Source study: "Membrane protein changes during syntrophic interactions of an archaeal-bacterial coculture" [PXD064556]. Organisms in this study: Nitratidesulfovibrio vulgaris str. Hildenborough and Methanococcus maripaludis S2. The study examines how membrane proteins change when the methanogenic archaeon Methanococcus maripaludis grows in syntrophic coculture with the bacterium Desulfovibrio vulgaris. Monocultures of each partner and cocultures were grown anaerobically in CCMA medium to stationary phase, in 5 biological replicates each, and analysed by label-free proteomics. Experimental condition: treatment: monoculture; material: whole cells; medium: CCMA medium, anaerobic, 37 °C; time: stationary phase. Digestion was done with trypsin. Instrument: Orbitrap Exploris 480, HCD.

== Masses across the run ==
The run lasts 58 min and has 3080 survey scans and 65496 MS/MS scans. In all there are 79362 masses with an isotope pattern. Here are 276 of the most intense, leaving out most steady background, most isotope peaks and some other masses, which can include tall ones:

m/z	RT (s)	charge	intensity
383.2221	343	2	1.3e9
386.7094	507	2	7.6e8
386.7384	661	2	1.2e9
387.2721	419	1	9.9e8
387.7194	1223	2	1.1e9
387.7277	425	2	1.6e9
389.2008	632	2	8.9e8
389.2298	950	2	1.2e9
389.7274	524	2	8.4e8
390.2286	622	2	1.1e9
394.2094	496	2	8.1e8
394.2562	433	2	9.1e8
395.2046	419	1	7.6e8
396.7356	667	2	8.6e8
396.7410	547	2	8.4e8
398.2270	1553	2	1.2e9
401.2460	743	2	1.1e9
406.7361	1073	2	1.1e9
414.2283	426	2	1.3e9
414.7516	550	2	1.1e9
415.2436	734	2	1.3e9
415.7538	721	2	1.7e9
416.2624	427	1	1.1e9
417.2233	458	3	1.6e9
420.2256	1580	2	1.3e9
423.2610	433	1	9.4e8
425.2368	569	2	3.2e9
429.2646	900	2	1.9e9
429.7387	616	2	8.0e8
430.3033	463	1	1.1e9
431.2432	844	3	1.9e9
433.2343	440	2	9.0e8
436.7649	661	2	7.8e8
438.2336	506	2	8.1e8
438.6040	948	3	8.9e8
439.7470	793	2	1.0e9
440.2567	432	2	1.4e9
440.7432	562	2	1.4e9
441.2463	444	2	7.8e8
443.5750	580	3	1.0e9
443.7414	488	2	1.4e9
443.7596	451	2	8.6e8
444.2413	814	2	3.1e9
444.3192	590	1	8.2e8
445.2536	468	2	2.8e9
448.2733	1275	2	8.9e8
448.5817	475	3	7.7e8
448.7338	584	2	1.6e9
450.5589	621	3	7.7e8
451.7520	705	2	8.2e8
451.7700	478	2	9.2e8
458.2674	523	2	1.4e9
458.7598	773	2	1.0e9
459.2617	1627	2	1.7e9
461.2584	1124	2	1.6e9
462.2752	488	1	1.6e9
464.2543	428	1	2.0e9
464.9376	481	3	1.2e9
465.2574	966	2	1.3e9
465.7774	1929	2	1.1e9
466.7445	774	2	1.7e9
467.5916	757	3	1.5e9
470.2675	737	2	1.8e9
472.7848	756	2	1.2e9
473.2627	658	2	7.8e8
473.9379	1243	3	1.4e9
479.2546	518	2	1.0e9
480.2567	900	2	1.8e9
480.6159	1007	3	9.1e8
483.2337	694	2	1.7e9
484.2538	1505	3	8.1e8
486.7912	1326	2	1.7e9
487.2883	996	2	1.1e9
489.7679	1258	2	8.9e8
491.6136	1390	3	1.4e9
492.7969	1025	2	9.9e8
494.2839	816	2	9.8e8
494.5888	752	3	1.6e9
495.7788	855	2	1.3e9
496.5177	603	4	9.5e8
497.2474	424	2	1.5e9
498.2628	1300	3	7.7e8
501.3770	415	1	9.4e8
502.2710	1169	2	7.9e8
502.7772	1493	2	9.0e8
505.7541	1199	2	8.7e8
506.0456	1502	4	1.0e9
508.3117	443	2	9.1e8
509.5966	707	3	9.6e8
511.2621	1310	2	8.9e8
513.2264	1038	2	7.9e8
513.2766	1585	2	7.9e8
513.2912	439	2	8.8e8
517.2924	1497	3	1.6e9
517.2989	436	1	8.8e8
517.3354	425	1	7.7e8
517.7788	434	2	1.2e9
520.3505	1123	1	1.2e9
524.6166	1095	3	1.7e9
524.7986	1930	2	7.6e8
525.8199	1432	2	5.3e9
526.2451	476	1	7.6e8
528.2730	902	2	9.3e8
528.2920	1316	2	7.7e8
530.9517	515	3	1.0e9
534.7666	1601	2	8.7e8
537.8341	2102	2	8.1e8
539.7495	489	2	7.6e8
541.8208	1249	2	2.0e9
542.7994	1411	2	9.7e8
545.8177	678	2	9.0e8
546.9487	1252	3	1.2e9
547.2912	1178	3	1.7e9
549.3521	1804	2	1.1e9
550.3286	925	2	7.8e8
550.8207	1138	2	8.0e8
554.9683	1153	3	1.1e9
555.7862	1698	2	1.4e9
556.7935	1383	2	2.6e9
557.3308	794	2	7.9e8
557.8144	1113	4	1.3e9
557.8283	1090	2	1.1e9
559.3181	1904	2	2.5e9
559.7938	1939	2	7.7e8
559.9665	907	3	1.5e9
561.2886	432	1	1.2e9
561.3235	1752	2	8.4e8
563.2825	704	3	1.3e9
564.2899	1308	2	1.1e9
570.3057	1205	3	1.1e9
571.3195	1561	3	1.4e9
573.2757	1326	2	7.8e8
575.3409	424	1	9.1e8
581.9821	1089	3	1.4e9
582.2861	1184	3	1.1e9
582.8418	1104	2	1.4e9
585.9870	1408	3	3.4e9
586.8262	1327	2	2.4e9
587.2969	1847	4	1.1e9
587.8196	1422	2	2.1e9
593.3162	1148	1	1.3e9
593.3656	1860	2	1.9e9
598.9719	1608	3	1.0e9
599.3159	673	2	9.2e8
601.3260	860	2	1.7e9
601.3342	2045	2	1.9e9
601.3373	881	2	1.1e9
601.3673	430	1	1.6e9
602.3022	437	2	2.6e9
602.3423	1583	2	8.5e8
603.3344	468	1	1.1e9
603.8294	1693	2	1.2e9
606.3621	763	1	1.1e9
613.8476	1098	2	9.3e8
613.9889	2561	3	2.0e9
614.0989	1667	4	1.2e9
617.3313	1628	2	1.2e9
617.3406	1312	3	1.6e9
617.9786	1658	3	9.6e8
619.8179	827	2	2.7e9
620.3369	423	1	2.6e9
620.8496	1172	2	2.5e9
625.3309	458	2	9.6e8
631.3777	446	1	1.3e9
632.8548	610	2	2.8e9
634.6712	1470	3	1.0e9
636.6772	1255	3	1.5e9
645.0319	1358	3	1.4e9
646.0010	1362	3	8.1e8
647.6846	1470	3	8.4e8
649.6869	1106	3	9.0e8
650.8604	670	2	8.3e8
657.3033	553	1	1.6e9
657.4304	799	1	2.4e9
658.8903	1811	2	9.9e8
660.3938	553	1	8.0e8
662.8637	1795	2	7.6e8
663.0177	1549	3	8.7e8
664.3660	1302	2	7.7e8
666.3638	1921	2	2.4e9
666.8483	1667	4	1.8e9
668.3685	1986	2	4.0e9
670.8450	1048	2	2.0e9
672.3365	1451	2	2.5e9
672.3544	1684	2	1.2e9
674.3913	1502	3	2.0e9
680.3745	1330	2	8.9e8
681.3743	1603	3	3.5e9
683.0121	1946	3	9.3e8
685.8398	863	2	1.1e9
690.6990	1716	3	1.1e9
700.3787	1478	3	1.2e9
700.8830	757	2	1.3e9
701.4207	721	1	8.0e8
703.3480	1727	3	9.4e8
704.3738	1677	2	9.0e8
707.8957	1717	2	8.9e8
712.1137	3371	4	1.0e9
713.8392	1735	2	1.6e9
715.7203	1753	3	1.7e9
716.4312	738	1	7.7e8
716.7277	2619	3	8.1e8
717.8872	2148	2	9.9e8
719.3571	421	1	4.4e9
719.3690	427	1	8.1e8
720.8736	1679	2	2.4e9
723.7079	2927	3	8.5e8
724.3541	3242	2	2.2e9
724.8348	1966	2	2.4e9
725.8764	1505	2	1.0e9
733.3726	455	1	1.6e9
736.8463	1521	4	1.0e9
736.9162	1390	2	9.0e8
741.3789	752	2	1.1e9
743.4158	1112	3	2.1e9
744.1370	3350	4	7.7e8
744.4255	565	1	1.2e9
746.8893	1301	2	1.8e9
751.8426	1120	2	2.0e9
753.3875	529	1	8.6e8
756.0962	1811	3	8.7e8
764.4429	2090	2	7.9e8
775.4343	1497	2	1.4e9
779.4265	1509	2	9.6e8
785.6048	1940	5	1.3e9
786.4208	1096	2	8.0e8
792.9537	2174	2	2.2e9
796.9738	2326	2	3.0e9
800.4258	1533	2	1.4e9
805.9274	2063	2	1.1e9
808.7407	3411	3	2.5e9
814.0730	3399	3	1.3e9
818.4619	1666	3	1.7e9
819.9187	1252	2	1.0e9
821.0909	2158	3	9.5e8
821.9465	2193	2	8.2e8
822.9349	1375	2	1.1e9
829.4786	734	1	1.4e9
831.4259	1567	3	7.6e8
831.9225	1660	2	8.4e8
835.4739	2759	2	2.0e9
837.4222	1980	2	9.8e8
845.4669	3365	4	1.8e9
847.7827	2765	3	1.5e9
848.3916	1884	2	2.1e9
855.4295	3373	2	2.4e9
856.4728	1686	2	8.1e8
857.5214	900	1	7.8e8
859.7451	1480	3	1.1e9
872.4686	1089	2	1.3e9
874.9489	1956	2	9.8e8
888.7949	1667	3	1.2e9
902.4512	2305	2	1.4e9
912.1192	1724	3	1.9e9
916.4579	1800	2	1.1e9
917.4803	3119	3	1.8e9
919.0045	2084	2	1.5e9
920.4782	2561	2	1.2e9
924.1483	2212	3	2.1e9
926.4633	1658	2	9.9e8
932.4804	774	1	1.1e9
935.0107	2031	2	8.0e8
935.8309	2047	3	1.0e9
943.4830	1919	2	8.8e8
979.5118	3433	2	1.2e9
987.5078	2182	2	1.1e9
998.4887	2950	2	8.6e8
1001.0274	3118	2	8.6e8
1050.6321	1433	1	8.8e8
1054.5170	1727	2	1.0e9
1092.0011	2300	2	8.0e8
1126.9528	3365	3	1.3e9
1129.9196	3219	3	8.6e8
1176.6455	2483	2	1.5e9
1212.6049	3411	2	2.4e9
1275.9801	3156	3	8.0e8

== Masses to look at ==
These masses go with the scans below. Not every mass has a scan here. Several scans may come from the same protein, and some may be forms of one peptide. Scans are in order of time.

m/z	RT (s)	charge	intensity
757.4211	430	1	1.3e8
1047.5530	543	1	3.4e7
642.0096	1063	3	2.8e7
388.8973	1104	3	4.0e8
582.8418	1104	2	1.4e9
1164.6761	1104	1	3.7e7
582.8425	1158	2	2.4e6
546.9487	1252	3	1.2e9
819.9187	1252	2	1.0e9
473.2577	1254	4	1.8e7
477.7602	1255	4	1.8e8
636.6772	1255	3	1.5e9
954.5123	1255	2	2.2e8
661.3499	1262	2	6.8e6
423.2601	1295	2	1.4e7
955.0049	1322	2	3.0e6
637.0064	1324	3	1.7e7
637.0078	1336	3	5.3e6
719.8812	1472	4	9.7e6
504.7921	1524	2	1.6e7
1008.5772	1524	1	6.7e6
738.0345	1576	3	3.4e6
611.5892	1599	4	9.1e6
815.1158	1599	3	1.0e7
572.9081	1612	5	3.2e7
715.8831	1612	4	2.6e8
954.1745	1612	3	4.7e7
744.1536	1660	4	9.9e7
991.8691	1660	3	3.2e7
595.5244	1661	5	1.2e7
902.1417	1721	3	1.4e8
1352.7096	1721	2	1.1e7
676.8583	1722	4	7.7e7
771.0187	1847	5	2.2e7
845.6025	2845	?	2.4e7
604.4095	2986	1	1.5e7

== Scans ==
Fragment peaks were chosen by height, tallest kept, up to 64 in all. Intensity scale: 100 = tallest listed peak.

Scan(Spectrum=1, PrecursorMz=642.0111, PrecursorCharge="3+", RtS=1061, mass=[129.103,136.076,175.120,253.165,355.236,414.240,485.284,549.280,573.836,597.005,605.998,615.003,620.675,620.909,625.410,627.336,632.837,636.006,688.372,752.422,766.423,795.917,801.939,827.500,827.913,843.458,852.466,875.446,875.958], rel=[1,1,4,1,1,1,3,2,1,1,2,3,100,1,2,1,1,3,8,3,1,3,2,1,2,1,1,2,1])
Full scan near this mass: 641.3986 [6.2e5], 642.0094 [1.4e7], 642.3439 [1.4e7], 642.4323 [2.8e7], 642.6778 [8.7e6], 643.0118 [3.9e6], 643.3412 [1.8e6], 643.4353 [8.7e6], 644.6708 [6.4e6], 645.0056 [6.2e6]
Leading candidate: LREITTIYRNDGVAM(ox)R [highly likely]
Protein: Methyl-coenzyme M reductase subunit gamma (mcrG, Q6LWZ6)
Interpreted peaks:
p-64^3+	620.675
b11^2+	688.372
y1	175.120
p-18^3+	636.006
y14-64^2+	795.917
y5-64	485.284
b14^2+	801.939
y5	549.280
y14^2+	827.913
b15^2+	875.446
b2-17	253.165
b13^2+	766.423
Y immonium	136.076
b7	827.500
b9^2+	573.836

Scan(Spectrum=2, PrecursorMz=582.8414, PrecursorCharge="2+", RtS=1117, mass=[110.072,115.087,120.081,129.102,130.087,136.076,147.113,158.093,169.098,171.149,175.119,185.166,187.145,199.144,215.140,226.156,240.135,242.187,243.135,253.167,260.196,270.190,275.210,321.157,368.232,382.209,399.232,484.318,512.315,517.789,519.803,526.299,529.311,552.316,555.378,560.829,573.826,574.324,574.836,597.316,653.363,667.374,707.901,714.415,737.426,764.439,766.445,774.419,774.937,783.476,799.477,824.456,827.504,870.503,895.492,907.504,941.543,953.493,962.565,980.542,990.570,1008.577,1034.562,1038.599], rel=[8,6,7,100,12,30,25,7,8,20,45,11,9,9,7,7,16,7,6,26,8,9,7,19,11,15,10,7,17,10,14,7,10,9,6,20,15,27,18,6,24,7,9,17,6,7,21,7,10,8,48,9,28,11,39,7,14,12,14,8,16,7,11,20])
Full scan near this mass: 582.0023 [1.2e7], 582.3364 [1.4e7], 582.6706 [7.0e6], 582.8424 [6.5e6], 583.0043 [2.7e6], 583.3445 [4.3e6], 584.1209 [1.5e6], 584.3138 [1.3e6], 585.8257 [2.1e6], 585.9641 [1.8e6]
Leading candidate: LREITTIYR [almost certain]
Protein: Methyl-coenzyme M reductase subunit gamma (mcrG, Q6LWZ6)
Interpreted peaks:
y1	175.119
y7	895.492
Y immonium	136.076
b7	827.504
p-17^2+	574.324
b2-17	253.167
y5	653.363
y6	766.445
y2-17	321.157
b4	512.315
b6	714.415
b8	990.570
p-18^2+	573.826
b3-17	382.209
a8	962.565
y8-17	1034.562
y8-17^2+	517.789
b3	399.232
b2	270.190
y4	552.316
int. IT-28	187.145
y1-17	158.093
int. IT	215.140
y8^2+	526.299
int. EI	243.135

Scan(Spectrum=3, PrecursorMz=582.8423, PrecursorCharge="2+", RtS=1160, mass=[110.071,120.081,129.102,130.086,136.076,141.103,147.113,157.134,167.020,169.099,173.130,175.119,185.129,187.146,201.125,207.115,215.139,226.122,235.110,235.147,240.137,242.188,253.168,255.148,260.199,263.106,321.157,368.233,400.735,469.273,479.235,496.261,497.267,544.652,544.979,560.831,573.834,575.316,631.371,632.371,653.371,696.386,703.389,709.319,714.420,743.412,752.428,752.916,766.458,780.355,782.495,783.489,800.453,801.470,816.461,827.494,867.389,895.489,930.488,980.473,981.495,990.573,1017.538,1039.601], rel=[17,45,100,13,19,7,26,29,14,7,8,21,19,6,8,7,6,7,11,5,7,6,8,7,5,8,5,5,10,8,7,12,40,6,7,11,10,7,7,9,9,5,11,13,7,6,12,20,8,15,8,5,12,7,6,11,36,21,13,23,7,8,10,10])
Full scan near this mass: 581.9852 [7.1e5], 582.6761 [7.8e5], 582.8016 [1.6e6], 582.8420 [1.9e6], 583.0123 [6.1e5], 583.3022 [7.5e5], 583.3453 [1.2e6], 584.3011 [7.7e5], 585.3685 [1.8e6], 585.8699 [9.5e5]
The same precursor as scan 2. Shared peaks include that scan's b6, b7, b8, y1, y5, y6 and y7.
Leading candidate: LREITTIYR [highly likely]
Protein: Methyl-coenzyme M reductase subunit gamma (mcrG, Q6LWZ6)
Interpreted peaks:
y7	895.489
y1	175.119
Y immonium	136.076
b7	827.494
p-18^2+	573.834
y5	653.371
b8	990.573
b2-17	253.168
y6	766.458
b6	714.420
y2-17	321.157
Likely also present: AIISATEMGSGK, charge 2, m/z 582.80; its peaks: y1 147.113, b2 185.129, y5 479.235, y7 709.319, y9 867.389, y10 980.473

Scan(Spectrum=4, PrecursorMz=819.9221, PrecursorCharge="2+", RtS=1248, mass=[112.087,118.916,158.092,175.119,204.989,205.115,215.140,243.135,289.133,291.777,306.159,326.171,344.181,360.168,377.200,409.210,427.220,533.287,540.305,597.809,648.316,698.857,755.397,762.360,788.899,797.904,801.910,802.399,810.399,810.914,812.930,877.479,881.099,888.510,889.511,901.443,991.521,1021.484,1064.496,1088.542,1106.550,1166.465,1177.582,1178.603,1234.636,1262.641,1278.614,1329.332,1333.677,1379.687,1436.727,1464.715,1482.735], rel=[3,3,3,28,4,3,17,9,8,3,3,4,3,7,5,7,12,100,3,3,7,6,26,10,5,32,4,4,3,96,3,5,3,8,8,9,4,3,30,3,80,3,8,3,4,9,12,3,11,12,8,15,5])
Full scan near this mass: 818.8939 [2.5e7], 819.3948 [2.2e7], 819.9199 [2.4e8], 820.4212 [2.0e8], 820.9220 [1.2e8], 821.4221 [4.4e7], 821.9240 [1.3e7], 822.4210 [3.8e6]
Leading candidate: EITTIYRNDGVAMR [almost certain]
Protein: Methyl-coenzyme M reductase subunit gamma (mcrG, Q6LWZ6)
Interpreted peaks:
y5	533.287
p-18^2+	810.914
b9	1106.550
y9-17	1064.496
y1	175.119
y13^2+	755.397
a2	215.140
b13	1464.715
y12-17	1379.687
y11-17	1278.614
b4-18	427.220
b12	1333.677
y7	762.360
b2	243.135
y8-17	901.443
b11	1262.641
y2-17	289.133
y10-17	1177.582
a13	1436.727
y6	648.316
y3-17	360.168
y12^2+	698.857
y3	377.200
b7	877.479
b8	991.521
b3-18	326.171
b3	344.181
b5-18	540.305
y10^2+	597.809
b9-18	1088.542
R-17 immonium	112.087
y1-17	158.092
y2	306.159

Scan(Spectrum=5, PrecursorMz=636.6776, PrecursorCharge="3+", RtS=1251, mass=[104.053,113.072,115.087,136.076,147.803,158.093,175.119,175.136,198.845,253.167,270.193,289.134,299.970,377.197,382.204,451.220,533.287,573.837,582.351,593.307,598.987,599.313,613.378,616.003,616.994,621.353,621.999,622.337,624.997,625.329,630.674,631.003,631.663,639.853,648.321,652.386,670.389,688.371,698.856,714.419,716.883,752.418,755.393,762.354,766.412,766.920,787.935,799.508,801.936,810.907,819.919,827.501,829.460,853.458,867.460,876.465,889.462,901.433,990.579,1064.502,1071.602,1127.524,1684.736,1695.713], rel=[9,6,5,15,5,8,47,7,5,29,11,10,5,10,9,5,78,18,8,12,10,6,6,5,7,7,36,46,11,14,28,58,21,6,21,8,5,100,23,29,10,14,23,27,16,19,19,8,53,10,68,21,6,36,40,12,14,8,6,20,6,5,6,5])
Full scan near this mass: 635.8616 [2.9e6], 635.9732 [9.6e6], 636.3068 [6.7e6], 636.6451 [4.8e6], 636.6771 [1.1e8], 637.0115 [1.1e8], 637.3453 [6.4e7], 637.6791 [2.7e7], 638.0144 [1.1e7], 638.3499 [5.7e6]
Compared with scan 1, this peptide measures about 16.00 Da lighter. Recurring here: scan 1's b7, b9^2+, b11^2+, b13^2+, b14^2+ and y1. Moved by the same mass, divided by the ion's charge: scan 1's b15^2+ to 867.460, y5 to 533.287, y14^2+ to 819.919.
Leading candidate: LREITTIYRNDGVAMR [almost certain]
Protein: Methyl-coenzyme M reductase subunit gamma (mcrG, Q6LWZ6)
Interpreted peaks:
b11^2+	688.371
y5	533.287
y14^2+	819.919
p-17^3+	631.003
b14^2+	801.936
y1	175.119
b10-17^2+	622.337
b15^2+	867.460
b2-17	253.167
b6	714.419
p-18^3+	630.674
y7	762.354
y13^2+	755.393
y12^2+	698.856
b7	827.501
y6	648.321
y9-17	1064.502
b13^2+ isotope	766.920
b9^2+	573.837
b13^2+	766.412
Y immonium	136.076
y15-17^2+	889.462
b2	270.193
b12^2+	716.883
y3	377.197
y2-17	289.134
y15^3+	598.987
y14-18^2+	810.907
M immonium	104.053
b3-17	382.204
y8-17	901.433
a7	799.508
y1-17	158.093
y8-17^2+	451.220

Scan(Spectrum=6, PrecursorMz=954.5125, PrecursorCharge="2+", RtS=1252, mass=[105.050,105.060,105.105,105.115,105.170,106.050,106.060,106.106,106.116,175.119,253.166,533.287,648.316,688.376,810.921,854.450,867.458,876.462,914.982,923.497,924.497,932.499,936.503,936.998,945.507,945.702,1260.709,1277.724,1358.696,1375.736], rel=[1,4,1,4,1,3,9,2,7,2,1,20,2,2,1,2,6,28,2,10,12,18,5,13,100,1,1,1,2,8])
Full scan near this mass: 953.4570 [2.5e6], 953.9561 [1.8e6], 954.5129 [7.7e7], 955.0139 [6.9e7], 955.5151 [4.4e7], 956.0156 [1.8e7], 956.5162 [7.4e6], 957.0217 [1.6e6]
Same neutral mass as scan 5, at another charge and at about the same time. Shared peaks include scan 5's b11^2+, b15^2+, y1, y5 and y6.
Leading candidate: LREITTIYRNDGVAMR [about even]
Protein: Methyl-coenzyme M reductase subunit gamma (mcrG, Q6LWZ6), if the peptide is right
Interpreted peaks:
p-18^2+	945.507
y5	533.287
b11	1375.736
b15^2+	867.458
b11^2+	688.376
y1	175.119
y6	648.316
b2-17	253.166
b10	1260.709
y14-18^2+	810.921

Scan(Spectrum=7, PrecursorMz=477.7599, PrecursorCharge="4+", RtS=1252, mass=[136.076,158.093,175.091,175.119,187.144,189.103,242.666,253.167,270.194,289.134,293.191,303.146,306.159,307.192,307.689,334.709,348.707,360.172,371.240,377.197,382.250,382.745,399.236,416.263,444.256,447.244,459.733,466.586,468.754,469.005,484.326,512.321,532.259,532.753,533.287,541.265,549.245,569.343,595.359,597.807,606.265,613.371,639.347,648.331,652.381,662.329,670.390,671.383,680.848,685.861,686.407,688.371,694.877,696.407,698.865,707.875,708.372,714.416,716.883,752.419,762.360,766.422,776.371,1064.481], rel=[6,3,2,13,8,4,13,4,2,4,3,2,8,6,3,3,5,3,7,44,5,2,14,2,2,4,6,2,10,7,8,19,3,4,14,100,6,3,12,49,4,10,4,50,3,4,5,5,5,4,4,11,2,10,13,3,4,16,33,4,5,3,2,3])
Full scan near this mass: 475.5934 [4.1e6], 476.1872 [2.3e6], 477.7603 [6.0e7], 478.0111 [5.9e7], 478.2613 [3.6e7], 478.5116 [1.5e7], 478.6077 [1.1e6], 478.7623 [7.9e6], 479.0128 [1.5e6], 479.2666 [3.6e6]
Same neutral mass as scan 5, in a different charge state and at about the same time. The peaks in common include scan 5's b6, b11^2+, b12^2+, b13^2+, y1, y3, y5 and y7.
Leading candidate: LREITTIYRNDGVAMR [almost certain]
Protein: Methyl-coenzyme M reductase subunit gamma (mcrG, Q6LWZ6)
Interpreted peaks:
y9^2+	541.265
y11^2+	648.331
y10^2+	597.807
y3	377.197
b12^2+	716.883
b4	512.321
b6	714.416
b3	399.236
y5	533.287
y1	175.119
b5-18	595.359
b11^2+	688.371
b6-18	696.407
b5	613.371
a4	484.326
y2	306.159
a3	371.240
y8^2+	459.733
Y immonium	136.076
b5^2+	307.192
int. YRND	549.245
b6-18^2+	348.707
y7	762.360
y9-17^2+	532.753
y3^2+	189.103
b12-17^2+	708.372
b2-17	253.167
y2-17	289.134
y3-17	360.172
y9-18^2+	532.259
b13^2+	766.422
b12-18^2+	707.875
y1-17	158.093
b2	270.194

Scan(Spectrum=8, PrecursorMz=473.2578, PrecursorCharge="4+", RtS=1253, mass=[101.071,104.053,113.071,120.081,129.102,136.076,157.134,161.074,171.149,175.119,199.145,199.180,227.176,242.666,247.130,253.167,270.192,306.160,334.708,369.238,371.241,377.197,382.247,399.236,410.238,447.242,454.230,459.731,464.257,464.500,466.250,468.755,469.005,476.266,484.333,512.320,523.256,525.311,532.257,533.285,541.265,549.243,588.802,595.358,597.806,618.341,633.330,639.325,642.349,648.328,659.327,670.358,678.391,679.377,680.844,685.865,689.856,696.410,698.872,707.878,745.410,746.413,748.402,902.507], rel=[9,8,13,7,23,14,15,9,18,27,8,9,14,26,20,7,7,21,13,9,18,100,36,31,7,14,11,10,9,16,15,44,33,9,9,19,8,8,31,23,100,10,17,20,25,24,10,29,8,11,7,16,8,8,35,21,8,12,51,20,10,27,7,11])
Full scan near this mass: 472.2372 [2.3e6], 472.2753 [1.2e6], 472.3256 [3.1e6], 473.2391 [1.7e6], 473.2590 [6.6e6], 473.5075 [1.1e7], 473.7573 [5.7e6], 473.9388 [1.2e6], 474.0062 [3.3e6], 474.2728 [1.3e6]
Leading candidate: LREITT(-h2o)IYRNDGVAMR [about even] / LREIT(-h2o)TIYRNDGVAMR [about even]
Protein: Methyl-coenzyme M reductase subunit gamma (mcrG, Q6LWZ6)
Interpreted peaks under the best match:
y3	377.197
y9^2+	541.265
b12-18^2+	698.872
p-18^4+	468.755
y12-18^2+	680.844
p-17^4+	469.005
b3	399.236
y9-18^2+	532.257
y11^2+	639.325
y1	175.119
y10^2+	597.806
y5	533.285
y2	306.160
b5-18	595.358
b12^2+	707.878
b4	512.320
a3	371.241
y10-18^2+	588.802
b11-18^2+	670.358
Y immonium	136.076
b6	696.410
int. YRND	549.243
y8^2+	459.731
y4	476.266
y12^2+	689.856
M immonium	104.053
b6-18	678.391
b2-17	253.167
b2	270.192
b13-18^2+	748.402

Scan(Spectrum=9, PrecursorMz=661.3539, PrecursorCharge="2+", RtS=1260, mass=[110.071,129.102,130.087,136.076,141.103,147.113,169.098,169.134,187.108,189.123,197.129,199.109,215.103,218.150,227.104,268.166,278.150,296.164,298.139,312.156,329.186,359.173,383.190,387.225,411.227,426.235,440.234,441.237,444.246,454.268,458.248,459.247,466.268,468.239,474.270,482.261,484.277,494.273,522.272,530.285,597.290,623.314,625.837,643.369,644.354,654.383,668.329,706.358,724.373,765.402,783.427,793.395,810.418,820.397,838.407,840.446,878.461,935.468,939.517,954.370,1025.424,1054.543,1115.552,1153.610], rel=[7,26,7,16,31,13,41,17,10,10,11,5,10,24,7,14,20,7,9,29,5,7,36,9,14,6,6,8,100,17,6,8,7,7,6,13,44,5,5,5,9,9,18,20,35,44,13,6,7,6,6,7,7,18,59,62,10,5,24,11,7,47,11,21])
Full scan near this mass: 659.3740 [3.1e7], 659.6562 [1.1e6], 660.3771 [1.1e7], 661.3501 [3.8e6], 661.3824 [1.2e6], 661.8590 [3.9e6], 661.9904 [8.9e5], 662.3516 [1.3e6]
Leading candidate: APVDVGEPIPEAK [almost certain]
Protein: Methyl-coenzyme M reductase subunit gamma (mcrG, Q6LWZ6)
Interpreted peaks:
y4	444.246
y8	840.446
y10	1054.543
y6	654.383
b2	169.098
b4	383.190
a2	141.103
int. PVD	312.156
y1-18	129.102
y9	939.517
y2	218.150
y11	1153.610
y12^2+	625.837
int. PV-28	169.134
a5	454.268
b3	268.166
int. PVDV	411.227
y1	147.113
b5	482.261
b7	668.329
int. PV	197.129
b9	878.461
int. VD-28	187.108
int. VD	215.103
int. PVDVGE	597.290
int. PEA	298.139
y1-17	130.087
int. EP	227.104
y7	783.427
y4-18	426.235
int. EP-28	199.109
y3-18	329.186

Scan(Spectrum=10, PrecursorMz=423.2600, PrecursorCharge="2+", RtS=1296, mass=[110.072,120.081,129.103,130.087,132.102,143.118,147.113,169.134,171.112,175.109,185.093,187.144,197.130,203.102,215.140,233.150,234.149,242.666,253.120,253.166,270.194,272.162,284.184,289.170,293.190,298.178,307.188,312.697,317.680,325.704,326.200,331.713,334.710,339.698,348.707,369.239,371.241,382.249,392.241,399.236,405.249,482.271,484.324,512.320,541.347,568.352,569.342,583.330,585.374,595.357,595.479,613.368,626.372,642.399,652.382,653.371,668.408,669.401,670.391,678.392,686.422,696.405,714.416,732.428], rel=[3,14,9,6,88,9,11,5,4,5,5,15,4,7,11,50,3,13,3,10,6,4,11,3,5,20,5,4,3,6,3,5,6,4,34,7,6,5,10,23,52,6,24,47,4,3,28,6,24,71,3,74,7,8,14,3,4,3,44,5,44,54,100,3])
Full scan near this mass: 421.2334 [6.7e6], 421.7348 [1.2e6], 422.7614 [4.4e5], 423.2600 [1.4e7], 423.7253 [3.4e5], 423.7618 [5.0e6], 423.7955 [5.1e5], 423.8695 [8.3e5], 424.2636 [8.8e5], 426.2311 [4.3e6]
Against scan 2, this peptide measures about 319.16 Da lighter. The peaks in common include scan 2's b2, b3, b4 and b6. Shifted by that mass: scan 2's y4 to 233.150 (y2 here).
Leading candidate: LREITTI [almost certain]
Protein: Methyl-coenzyme M reductase subunit gamma (mcrG, Q6LWZ6)
Interpreted peaks:
b6	714.416
y1	132.102
b5	613.368
b5-18	595.357
b6-18	696.405
y2	233.150
b4	512.320
a6	686.422
b6-18^2+	348.707
a5	585.374
a4	484.324
b3	399.236
y2-18	215.140
b2-17	253.166
int. TT	203.102
a3	371.241
b2	270.194
int. TT-18	185.093
b5^2+	307.188
int. TT-28	175.109
y6	732.428

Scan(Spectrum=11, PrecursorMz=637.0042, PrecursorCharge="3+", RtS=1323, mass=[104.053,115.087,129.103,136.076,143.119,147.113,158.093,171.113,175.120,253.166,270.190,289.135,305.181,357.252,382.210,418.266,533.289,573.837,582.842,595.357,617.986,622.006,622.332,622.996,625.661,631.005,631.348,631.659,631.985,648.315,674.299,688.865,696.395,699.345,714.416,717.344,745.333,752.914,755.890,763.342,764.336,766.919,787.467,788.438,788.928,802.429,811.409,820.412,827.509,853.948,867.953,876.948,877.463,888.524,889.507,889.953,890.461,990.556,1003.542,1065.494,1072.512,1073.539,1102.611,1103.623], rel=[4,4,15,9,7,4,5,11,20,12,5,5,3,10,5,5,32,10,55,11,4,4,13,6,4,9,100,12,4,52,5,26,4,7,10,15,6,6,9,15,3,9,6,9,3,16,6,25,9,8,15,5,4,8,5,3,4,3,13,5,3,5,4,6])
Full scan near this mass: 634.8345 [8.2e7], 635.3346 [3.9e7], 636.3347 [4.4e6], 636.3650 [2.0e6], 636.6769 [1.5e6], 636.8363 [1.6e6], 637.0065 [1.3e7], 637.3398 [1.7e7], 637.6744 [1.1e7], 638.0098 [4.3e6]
Relative to scan 5, the neutral mass is about 0.98 Da heavier. The peaks in common include scan 5's b2, b6, b7, b9^2+, y1, y5 and y6. Shifted by that mass, divided by the ion's charge: scan 5's b11^2+ to 688.865, b14^2+ to 802.429, b15^2+ to 867.953, y7 to 763.342, y12^2+ to 699.345.
Leading candidate: LREITTIYRN(deam)DGVAMR [almost certain]
Protein: Methyl-coenzyme M reductase subunit gamma (mcrG, Q6LWZ6)
Interpreted peaks:
b10^2+	631.348
y6	648.315
y5	533.289
b11^2+	688.865
y14^2+	820.412
y1	175.120
b14^2+	802.429
b15^2+	867.953
y7	763.342
b2-17	253.166
int. VA	171.113
b5-18	595.357
b9^2+	573.837
b6	714.416
b7	827.509
Y immonium	136.076
y13^2+	755.890
p-18^3+	631.005
y12^2+	699.345
int. VA-28	143.119
y7-18	745.333
y14-18^2+	811.409
y1-17	158.093
b2	270.190
b3-17	382.210
y2-17	289.135
y15-17^2+ isotope	890.461
M immonium	104.053
b8	990.556
y15-17^2+	889.953

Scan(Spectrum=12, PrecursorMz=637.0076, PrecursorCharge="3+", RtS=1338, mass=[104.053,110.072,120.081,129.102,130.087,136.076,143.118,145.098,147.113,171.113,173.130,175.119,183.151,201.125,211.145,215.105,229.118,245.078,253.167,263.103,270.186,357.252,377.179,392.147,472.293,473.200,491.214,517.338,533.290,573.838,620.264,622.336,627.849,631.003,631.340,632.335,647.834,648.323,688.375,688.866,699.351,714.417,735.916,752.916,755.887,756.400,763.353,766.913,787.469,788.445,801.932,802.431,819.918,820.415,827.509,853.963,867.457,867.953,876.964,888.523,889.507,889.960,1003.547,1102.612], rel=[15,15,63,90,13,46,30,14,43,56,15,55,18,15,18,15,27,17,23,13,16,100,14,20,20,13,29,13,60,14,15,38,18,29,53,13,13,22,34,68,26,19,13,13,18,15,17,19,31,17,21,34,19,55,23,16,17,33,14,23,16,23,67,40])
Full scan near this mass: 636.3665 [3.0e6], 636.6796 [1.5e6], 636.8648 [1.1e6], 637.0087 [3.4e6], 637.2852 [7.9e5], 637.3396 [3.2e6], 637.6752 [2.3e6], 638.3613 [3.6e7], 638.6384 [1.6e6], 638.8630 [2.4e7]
The same precursor as scan 11 and at about the same time. Recurring here: that scan's b15^2+, y1, y5, y6, y7, y12^2+, y13^2+ and y14^2+.
Leading candidate: LREITTIYRN(deam)DGVAMR [almost certain]
Protein: Methyl-coenzyme M reductase subunit gamma (mcrG, Q6LWZ6)
Interpreted peaks:
b11^2+	688.866
y5	533.290
y1	175.119
y14^2+	820.415
p-18^3+ isotope	631.340
Y immonium	136.076
b14^2+	802.431
b15^2+	867.953
p-18^3+	631.003
y12^2+	699.351
b2-17	253.167
y15-17^2+	889.960
b7	827.509
y6	648.323
b13^2+	766.913
b6	714.417
y13^2+	755.887
y7	763.353
M immonium	104.053
b9^2+	573.838

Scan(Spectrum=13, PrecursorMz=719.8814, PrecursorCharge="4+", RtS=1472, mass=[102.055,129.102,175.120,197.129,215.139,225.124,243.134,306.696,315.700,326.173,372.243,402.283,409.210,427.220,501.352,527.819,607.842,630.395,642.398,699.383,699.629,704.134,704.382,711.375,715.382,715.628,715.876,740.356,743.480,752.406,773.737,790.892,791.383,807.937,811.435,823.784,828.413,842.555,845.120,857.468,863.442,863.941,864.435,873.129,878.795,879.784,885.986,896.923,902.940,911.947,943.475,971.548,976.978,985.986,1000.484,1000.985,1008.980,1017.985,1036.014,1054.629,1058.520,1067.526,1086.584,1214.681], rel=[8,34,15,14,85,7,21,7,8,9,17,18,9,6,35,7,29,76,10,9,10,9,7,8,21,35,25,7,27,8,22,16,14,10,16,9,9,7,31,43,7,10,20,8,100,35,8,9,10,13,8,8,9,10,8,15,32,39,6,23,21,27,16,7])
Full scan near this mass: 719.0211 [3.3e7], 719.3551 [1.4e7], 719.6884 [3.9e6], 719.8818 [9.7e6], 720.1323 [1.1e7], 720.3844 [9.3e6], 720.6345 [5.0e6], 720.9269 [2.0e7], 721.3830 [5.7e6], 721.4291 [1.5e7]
Leading candidate: EITTIYRNDGVAM(ox)RADPDVIEVVKR [almost certain]
Protein: Methyl-coenzyme M reductase subunit gamma (mcrG, Q6LWZ6)
Interpreted peaks:
y23^3+	878.795
a2	215.139
y5	630.395
y15^2+	857.468
b18^2+	1017.985
y4	501.352
p-17^4+	715.628
b18-18^2+	1008.980
y22^3+	845.120
y6	743.480
b19^2+	1067.526
p-17^4+ isotope	715.876
y9	1054.629
y20^3+	773.737
p-18^4+	715.382
b2	243.134
b19-18^2+	1058.520
y3	402.283
y6^2+	372.243
y21^3+	811.435
y1	175.120
b16^2+	911.947
b16-18^2+	902.940
y14^2+	807.937
b3-18	326.173
a1	102.055
y5^2+	315.700
y16^2+	885.986
b2-18	225.124
y9^2+	527.819
y5-18^2+	306.696
y7	842.555
b4-18	427.220

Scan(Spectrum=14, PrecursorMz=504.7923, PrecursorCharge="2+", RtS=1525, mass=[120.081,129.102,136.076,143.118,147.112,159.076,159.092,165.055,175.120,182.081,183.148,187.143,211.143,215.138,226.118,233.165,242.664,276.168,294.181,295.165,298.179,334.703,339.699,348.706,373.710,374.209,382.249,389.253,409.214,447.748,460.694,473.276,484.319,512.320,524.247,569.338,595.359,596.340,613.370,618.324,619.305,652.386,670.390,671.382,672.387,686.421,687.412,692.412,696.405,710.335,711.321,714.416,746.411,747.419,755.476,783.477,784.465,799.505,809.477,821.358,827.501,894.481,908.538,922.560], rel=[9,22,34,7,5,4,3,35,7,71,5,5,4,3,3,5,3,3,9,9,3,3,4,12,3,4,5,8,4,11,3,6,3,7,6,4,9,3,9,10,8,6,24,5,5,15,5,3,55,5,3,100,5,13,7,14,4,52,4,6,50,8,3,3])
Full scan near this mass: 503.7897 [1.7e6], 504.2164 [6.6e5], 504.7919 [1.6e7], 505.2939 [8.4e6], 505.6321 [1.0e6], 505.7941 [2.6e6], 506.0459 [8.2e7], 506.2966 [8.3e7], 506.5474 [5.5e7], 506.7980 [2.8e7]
Compared with scan 2, this peptide measures about 156.10 Da lighter. Recurring here: that scan's b4, b6 and b7.
Leading candidate: LREITTIY [highly likely]
Protein: Methyl-coenzyme M reductase subunit gamma (mcrG, Q6LWZ6)
Interpreted peaks:
b6	714.416
y1	182.081
b6-18	696.405
a7	799.505
b7	827.501
Y immonium	136.076
a6	686.421
b6-18^2+	348.706
b5	613.370
b5-18	595.359
y2	295.165
b4	512.320
int. IT-28	187.143
int. IT	215.138
b5-17	596.340
b5-18^2+	298.179

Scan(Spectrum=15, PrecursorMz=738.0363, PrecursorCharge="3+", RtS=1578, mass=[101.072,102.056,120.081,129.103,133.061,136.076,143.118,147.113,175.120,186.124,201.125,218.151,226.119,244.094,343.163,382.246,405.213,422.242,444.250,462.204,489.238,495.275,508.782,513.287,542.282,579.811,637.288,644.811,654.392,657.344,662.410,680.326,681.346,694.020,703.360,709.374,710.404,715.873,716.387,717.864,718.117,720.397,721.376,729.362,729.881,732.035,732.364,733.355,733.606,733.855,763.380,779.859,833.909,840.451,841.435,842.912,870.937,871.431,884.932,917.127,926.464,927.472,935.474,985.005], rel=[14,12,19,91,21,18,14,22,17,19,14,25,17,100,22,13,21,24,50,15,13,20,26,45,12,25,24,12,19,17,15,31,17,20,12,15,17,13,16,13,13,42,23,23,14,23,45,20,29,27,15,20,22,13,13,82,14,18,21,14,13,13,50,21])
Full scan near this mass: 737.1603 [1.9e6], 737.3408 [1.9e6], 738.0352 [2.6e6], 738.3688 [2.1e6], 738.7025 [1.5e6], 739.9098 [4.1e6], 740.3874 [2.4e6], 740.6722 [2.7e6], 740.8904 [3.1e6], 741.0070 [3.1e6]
Against scan 9, the neutral mass is about 890.39 Da heavier. Shared peaks include that scan's y1, y2, y4, y6 and y8.
Leading candidate: DQVGKPLDAPVDVGEPIPEAK + a calcium ion in place of two protons (+37.947 Da) (site open) [highly likely]
Protein: Methyl-coenzyme M reductase subunit gamma (mcrG, Q6LWZ6)
Interpreted peaks:
b2	244.094
y1-18	129.103
y16^2+	842.912
y18^2+	935.474
y4	444.250
p-17^3+	732.364
y13^2+	680.326
y2	218.151
b12^2+	637.288
p-18^3+	732.035
y1	147.113
y16-18^2+	833.909
b3	343.163
y19^2+	985.005
b17^2+	884.932
b15^2+	779.859
y6	654.392
int. GK	186.124
Q immonium	101.072
y2-17	201.125
y8	840.451
int. VGKP	382.246
y18-18^2+	926.464
y12^2+	644.811
E immonium	102.056

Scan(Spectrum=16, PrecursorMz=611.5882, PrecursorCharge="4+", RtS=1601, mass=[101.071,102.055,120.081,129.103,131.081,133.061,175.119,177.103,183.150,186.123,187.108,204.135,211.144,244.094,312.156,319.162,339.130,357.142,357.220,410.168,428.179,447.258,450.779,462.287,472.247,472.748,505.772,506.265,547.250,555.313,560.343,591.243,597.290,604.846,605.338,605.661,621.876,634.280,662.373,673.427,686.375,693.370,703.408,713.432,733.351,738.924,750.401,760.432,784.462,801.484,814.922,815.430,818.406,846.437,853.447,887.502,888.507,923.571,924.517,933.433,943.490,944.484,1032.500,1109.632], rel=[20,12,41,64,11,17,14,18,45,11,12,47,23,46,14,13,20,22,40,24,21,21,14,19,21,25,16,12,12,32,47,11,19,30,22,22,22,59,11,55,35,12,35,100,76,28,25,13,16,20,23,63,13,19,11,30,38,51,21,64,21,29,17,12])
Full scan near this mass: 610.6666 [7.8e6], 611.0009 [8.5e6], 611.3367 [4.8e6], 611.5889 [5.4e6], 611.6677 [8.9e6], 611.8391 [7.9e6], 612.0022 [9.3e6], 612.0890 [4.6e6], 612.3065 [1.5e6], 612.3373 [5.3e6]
Leading candidate: DQVGKPLDAPVDVGEPIPEAKLR [highly likely]
Protein: Methyl-coenzyme M reductase subunit gamma (mcrG, Q6LWZ6)
Interpreted peaks:
y6	713.432
y8	923.571
b2	244.094
y6^2+	357.220
y10^2+	555.313
y11^2+	604.846
Q immonium	101.071
y8^2+	462.287
int. PVDVGE	597.290
int. PVD	312.156
y1	175.119
y14^2+	760.432
E immonium	102.055
y10	1109.632
y12^2+	662.373
b8	853.447

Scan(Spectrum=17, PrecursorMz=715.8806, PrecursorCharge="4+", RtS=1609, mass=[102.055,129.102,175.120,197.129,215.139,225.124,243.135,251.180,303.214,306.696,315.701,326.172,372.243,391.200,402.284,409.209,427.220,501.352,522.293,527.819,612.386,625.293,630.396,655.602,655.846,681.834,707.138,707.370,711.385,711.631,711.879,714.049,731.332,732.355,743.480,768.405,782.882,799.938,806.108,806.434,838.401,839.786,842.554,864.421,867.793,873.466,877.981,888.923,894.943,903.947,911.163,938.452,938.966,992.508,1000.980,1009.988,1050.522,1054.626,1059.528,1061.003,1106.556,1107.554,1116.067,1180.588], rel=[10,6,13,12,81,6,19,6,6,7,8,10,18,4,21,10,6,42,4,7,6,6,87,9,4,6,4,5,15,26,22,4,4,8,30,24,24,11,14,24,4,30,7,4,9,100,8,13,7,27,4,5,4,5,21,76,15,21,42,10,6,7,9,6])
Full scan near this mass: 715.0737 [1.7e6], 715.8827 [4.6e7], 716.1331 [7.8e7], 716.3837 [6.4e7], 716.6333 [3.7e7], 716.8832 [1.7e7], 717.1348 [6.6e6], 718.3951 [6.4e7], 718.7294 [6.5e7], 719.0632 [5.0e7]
Against scan 13, the neutral mass is about 16.00 Da lighter. Shared peaks include that scan's y4, y5, y5^2+, y6, y6^2+, y7, y9 and y9^2+. Moved by the same mass, divided by the ion's charge: scan 13's b16^2+ to 903.947, b18^2+ to 1009.988, b19^2+ to 1059.528, y14^2+ to 799.938, y16^2+ to 877.981.
Leading candidate: EITTIYRNDGVAMRADPDVIEVVKR [almost certain]
Protein: Methyl-coenzyme M reductase subunit gamma (mcrG, Q6LWZ6)
Interpreted peaks:
y23^3+	873.466
y5	630.396
a2	215.139
b18^2+	1009.988
b19^2+	1059.528
y4	501.352
y6	743.480
y22^3+	839.786
b16^2+	903.947
p-17^4+	711.631
y20^3+	768.405
p-17^4+ isotope	711.879
y9	1054.626
b18-18^2+	1000.980
y3	402.284
b2	243.135
y6^2+	372.243
b19-18^2+	1050.522
p-18^4+	711.385
y21^3+	806.108
y1	175.120
y14^2+	799.938
a1	102.055
b3-18	326.172
b20^2+	1116.067
y16^2+	877.981
y5^2+	315.701
b16-18^2+	894.943
y9^2+	527.819
y5-18^2+	306.696
b20-17^2+	1107.554
y7	842.554
y2	303.214
b9	1106.556
b21^2+	1180.588
y5-18	612.386
b4-18	427.220
b2-18	225.124
y4^2+	251.180
y18^2+	992.508
y19^3+	714.049
y24^3+	911.163

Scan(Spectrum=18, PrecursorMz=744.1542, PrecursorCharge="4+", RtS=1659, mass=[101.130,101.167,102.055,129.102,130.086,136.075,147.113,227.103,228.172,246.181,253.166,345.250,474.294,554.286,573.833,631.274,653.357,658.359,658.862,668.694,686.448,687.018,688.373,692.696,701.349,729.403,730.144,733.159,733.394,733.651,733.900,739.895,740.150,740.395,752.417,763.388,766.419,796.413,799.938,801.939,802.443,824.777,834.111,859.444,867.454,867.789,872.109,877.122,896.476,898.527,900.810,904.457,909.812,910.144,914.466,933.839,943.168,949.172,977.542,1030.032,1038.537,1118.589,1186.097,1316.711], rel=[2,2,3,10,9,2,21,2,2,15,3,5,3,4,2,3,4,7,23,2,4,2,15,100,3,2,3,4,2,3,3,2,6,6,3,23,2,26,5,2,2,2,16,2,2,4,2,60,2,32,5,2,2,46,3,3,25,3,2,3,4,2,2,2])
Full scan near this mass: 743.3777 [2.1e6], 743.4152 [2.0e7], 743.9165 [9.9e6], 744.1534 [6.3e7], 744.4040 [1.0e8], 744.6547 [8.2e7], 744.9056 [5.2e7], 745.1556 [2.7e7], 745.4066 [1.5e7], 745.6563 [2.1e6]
Relative to scan 5, this peptide measures about 1065.58 Da heavier. Recurring here: scan 5's b9^2+, b11^2+, b13^2+, b14^2+ and b15^2+.
Leading candidate: LREITTIYRNDGVAMRADPDVIEVVK [highly likely]
Protein: Methyl-coenzyme M reductase subunit gamma (mcrG, Q6LWZ6)
Interpreted peaks:
b18^3+	692.696
b23^3+	877.122
b24^3+	910.144
y8	898.527
b21^3+	796.413
b25^3+	943.168
b20^3+	763.388
y1	147.113
b22^3+	834.111
y2	246.181
b11^2+	688.373
y1-18	129.102
y1-17	130.086
p-17^4+ isotope	740.150
p-17^4+ 2nd isotope	740.395
y3	345.250
y15^2+	799.938
b18^2+	1038.537
int. PDVIEV	653.357
int. PDVIE	554.286
y6	686.448
E immonium	102.055
y4	474.294
b18-17^2+	1030.032
b2-17	253.166
y17^2+	914.466
b14^2+ isotope	802.443
y2-18	228.172
b14^2+	801.939
p-17^4+	739.895
Y immonium	136.075
b9^2+	573.833
b13^2+	766.419
b15^2+	867.454

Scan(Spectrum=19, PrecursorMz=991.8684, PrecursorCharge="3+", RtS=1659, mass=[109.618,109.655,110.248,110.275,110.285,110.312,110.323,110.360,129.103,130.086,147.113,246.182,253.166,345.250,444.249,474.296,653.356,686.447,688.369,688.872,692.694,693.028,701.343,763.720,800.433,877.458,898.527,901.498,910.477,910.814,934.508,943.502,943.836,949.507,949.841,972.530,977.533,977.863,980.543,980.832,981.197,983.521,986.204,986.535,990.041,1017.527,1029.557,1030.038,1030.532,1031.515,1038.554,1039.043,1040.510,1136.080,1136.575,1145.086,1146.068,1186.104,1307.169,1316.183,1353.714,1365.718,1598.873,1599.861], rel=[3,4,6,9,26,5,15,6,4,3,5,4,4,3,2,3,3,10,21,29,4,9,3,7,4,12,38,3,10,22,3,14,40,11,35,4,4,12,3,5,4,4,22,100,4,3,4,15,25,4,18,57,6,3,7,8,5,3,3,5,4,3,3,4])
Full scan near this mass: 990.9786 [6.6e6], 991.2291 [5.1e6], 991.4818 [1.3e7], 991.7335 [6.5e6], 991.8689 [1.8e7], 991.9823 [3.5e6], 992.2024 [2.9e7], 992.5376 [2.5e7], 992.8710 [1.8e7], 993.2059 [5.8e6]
Same neutral mass as scan 18, in a different charge state and at about the same time. The peaks in common include that scan's b11^2+, y1, y2, y3, y4, y6 and y8.
Leading candidate: LREITTIYRNDGVAMRADPDVIEVVK [highly likely]
Protein: Methyl-coenzyme M reductase subunit gamma (mcrG, Q6LWZ6)
Interpreted peaks:
y8	898.527
b11^2+ isotope	688.872
b11^2+	688.369
y6	686.447
y1	147.113
y1-18	129.103
b2-17	253.166
y2	246.182
y18-18^2+	983.521
y12-18	1353.714
int. PDVIEV	653.356
y15	1598.873
y3	345.250
y4	474.296
y1-17	130.086

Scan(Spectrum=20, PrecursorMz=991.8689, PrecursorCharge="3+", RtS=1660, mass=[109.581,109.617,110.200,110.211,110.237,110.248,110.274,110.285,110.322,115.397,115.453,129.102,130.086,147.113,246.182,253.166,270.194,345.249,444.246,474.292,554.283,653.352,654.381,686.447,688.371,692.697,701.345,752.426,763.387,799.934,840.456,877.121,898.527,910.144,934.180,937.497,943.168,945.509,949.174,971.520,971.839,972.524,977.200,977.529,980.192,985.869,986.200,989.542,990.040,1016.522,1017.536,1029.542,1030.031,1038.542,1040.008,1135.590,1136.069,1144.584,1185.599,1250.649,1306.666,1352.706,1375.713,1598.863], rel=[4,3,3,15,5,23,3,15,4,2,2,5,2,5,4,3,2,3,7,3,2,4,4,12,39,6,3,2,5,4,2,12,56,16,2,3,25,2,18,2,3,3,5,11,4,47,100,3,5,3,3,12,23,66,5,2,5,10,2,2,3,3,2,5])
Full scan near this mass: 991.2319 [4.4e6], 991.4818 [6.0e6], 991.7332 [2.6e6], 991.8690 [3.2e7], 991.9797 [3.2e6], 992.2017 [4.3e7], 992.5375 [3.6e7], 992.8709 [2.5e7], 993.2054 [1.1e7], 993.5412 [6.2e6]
Same precursor as scan 19 and at about the same time. Recurring here: that scan's b11^2+, y1, y2, y3, y4, y6, y8 and y15.
Leading candidate: LREITTIYRNDGVAMRADPDVIEVVK [highly likely]
Protein: Methyl-coenzyme M reductase subunit gamma (mcrG, Q6LWZ6)
Interpreted peaks:
p-17^3+	986.200
b18^2+	1038.542
y8	898.527
p-18^3+	985.869
b11^2+	688.371
b18-17^2+	1030.031
b18-18^2+	1029.542
y6	686.447
b20^2+	1144.584
y15	1598.863
y1-18	129.102
b20-17^2+	1136.069
y1	147.113
y2	246.182
int. PDVIEV	653.352
y15^2+	799.934
y3	345.249
b2-17	253.166
y4	474.292
y24^2+	1352.706
b23-17^2+	1306.666
b22^2+	1250.649
int. PDVIE	554.283
b2	270.194
b16^2+	945.509
y1-17	130.086
b21-17^2+	1185.599

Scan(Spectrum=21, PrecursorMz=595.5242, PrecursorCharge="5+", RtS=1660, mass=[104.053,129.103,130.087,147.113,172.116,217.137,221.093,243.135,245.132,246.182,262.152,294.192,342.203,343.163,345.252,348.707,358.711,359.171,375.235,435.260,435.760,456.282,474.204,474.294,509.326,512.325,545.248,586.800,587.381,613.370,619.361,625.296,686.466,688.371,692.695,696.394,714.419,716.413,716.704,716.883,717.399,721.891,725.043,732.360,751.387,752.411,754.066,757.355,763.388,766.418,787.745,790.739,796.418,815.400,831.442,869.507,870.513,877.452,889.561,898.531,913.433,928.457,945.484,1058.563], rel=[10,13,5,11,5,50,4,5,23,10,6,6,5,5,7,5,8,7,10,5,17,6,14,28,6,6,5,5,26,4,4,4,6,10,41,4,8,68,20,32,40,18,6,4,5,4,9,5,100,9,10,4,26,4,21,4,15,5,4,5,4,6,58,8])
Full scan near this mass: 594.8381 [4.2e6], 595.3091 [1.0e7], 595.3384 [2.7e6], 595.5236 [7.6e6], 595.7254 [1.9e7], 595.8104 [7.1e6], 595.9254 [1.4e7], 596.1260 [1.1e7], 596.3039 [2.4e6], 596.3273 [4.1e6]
Same neutral mass as scan 20, in a different charge state and at about the same time. The peaks in common include scan 20's b11^2+, y1, y2, y3, y4 and y8.
Leading candidate: LREITTIYRNDGVAMRADPDVIEVVK [almost certain]
Protein: Methyl-coenzyme M reductase subunit gamma (mcrG, Q6LWZ6)
Interpreted peaks:
b20^3+	763.388
b18^3+	692.695
b12^2+	716.883
y4	474.294
y5	587.381
b21^3+	796.418
y13^2+	721.891
y1-18	129.103
y1	147.113
M immonium	104.053
y21^3+	787.745
b11^2+	688.371
y2	246.182
y20^3+	754.066
b13^2+	766.418
b6	714.419
y3	345.252
b19^3+	725.043
b4	512.325
y4-18	456.282
y5^2+	294.192
int. DGVA	343.163
b6-18^2+	348.707
int. EI	243.135
int. VIE	342.203
y8	898.531
y1-17	130.087
b5	613.370
Likely also present: MLNDPMIISR, charge 2, m/z 595.31; its peaks: b2 245.132, y2 262.152, y3 375.235, b4 474.204, y5 619.361, y6 716.413, y7 831.442, y8 945.484, y9 1058.563

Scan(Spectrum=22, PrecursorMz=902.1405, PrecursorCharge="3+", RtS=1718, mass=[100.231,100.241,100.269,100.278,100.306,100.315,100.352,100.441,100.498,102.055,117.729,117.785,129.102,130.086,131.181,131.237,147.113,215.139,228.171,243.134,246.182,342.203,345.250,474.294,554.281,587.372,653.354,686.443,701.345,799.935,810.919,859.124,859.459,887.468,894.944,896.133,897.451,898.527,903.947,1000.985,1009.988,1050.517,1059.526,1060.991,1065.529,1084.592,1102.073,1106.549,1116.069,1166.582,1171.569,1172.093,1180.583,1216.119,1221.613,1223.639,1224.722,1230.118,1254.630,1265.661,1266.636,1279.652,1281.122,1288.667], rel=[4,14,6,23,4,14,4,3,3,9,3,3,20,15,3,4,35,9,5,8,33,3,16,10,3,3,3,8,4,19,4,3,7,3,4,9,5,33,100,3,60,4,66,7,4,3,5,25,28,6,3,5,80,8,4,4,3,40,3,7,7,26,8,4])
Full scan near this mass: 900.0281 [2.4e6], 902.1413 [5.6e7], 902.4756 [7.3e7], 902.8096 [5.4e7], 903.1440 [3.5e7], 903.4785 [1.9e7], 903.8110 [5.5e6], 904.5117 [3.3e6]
Against scan 17, the neutral mass is about 156.09 Da lighter. The peaks in common include scan 17's b2, b9, b16^2+, b18^2+, b19^2+, b20^2+ and b21^2+. Shifted by that mass, divided by the ion's charge: that scan's y4 to 345.250 (y3 here), y5 to 474.294 (y4 here), y6 to 587.372 (y5 here), y9 to 898.527 (y8 here), y16^2+ to 799.935 (y15^2+ here).
Leading candidate: EITTIYRNDGVAMRADPDVIEVVK [highly likely]
Protein: Methyl-coenzyme M reductase subunit gamma (mcrG, Q6LWZ6)
Interpreted peaks:
b16^2+	903.947
b21^2+	1180.583
b19^2+	1059.526
b18^2+	1009.988
b22^2+	1230.118
y1	147.113
y2	246.182
y8	898.527
b20^2+	1116.069
b23^2+	1279.652
b9	1106.549
y1-18	129.102
y15^2+	799.935
y3	345.250
y1-17	130.086
y4	474.294
a1	102.055
p-18^3+	896.133
a2	215.139
y6	686.443
b2	243.134
y23^3+ isotope	859.459
y2-18	228.171
b22-17^2+	1221.613
b19-18^2+	1050.517
y19-17^2+	1065.529
b16-18^2+	894.944
b14^2+	810.919
b18-18^2+	1000.985
y5	587.372
int. PDVIEV	653.354
int. PDVIE	554.281
b21-18^2+	1171.569
y10	1084.592
y23^3+	859.124
int. VIE	342.203

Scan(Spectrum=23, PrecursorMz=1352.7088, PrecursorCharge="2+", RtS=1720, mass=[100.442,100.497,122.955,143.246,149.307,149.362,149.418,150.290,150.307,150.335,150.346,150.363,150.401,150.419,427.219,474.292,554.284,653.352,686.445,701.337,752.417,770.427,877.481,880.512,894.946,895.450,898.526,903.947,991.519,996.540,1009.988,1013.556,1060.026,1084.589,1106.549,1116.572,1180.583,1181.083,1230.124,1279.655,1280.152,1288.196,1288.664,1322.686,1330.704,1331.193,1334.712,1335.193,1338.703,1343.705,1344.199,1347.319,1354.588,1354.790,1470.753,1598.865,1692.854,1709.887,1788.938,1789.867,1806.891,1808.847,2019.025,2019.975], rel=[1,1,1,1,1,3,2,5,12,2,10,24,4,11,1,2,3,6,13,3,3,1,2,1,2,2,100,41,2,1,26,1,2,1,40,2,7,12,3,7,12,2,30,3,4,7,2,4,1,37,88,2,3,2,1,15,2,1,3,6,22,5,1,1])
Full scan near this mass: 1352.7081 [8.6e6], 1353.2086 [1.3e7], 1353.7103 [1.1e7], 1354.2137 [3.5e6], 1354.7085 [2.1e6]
The same neutral mass as scan 22, in a different charge state and at about the same time. Recurring here: scan 22's b18^2+, b21^2+, b22^2+, b23^2+, y4, y6, y8 and y10.
Leading candidate: EITTIYRNDGVAMRADPDVIEVVK [almost certain]
Protein: Methyl-coenzyme M reductase subunit gamma (mcrG, Q6LWZ6)
Interpreted peaks:
y8	898.526
p-17^2+	1344.199
b16^2+	903.947
b9	1106.549
p-18^2+	1343.705
b18^2+	1009.988
b16	1806.891
y15	1598.865
y6	686.445
b23^2+ isotope	1280.152
b21^2+ isotope	1181.083
b21^2+	1180.583
b23^2+	1279.655
b16-17	1789.867
int. PDVIEV	653.352
int. PDVIE	554.284
b22^2+	1230.124
y23^2+	1288.196
b16-18^2+ isotope	895.450
y4	474.292
b8	991.519
b16-18^2+	894.946
b7	877.481
y9	1013.556
b4-18	427.219
y10	1084.589
y9-17	996.540
y8-18	880.512

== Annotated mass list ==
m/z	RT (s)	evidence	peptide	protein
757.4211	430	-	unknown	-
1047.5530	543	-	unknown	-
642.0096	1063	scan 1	LREITTIYRNDGVAM(ox)R	mcrG
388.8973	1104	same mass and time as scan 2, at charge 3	LREITTIYR	mcrG
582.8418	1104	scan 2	LREITTIYR	mcrG
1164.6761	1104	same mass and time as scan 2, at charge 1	LREITTIYR	mcrG
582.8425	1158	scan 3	LREITTIYR	mcrG
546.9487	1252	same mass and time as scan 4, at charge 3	EITTIYRNDGVAMR	mcrG
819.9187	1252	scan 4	EITTIYRNDGVAMR	mcrG
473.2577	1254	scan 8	LREITT(-h2o)IYRNDGVAMR (site uncertain)	mcrG
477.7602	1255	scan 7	LREITTIYRNDGVAMR	mcrG
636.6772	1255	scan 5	LREITTIYRNDGVAMR	mcrG
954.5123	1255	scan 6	LREITTIYRNDGVAMR (uncertain)	mcrG, if the peptide is right
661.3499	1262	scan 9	APVDVGEPIPEAK	mcrG
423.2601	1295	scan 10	LREITTI	mcrG
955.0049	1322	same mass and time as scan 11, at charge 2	LREITTIYRN(deam)DGVAMR	mcrG
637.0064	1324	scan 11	LREITTIYRN(deam)DGVAMR	mcrG
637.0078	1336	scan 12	LREITTIYRN(deam)DGVAMR	mcrG
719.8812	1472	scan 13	EITTIYRNDGVAM(ox)RADPDVIEVVKR	mcrG
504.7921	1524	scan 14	LREITTIY	mcrG
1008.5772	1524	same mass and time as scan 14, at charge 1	LREITTIY	mcrG
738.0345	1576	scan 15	DQVGKPLDAPVDVGEPIPEAK with a calcium ion in place of two protons (+37.947 Da); the site is not settled	mcrG
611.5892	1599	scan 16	DQVGKPLDAPVDVGEPIPEAKLR	mcrG
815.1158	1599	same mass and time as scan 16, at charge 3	DQVGKPLDAPVDVGEPIPEAKLR	mcrG
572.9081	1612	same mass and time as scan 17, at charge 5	EITTIYRNDGVAMRADPDVIEVVKR	mcrG
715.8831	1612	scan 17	EITTIYRNDGVAMRADPDVIEVVKR	mcrG
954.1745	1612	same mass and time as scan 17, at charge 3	EITTIYRNDGVAMRADPDVIEVVKR	mcrG
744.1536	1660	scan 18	LREITTIYRNDGVAMRADPDVIEVVK	mcrG
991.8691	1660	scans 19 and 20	LREITTIYRNDGVAMRADPDVIEVVK	mcrG
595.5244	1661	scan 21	LREITTIYRNDGVAMRADPDVIEVVK	mcrG
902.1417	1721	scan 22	EITTIYRNDGVAMRADPDVIEVVK	mcrG
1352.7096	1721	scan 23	EITTIYRNDGVAMRADPDVIEVVK	mcrG
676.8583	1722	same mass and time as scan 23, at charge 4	EITTIYRNDGVAMRADPDVIEVVK	mcrG
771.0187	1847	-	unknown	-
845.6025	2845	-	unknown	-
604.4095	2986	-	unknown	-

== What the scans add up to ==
- Scans 1, 2, 3, 4, 5, 7, 8, 9, 10, 11, 12, 13, 14, 15, 16, 17, 18, 19, 20, 21, 22 and 23: 11 peptides of Methyl-coenzyme M reductase subunit gamma (mcrG, Q6LWZ6). These scans cover residues 193-240 of its 260 residues. Scan 6 may belong here too.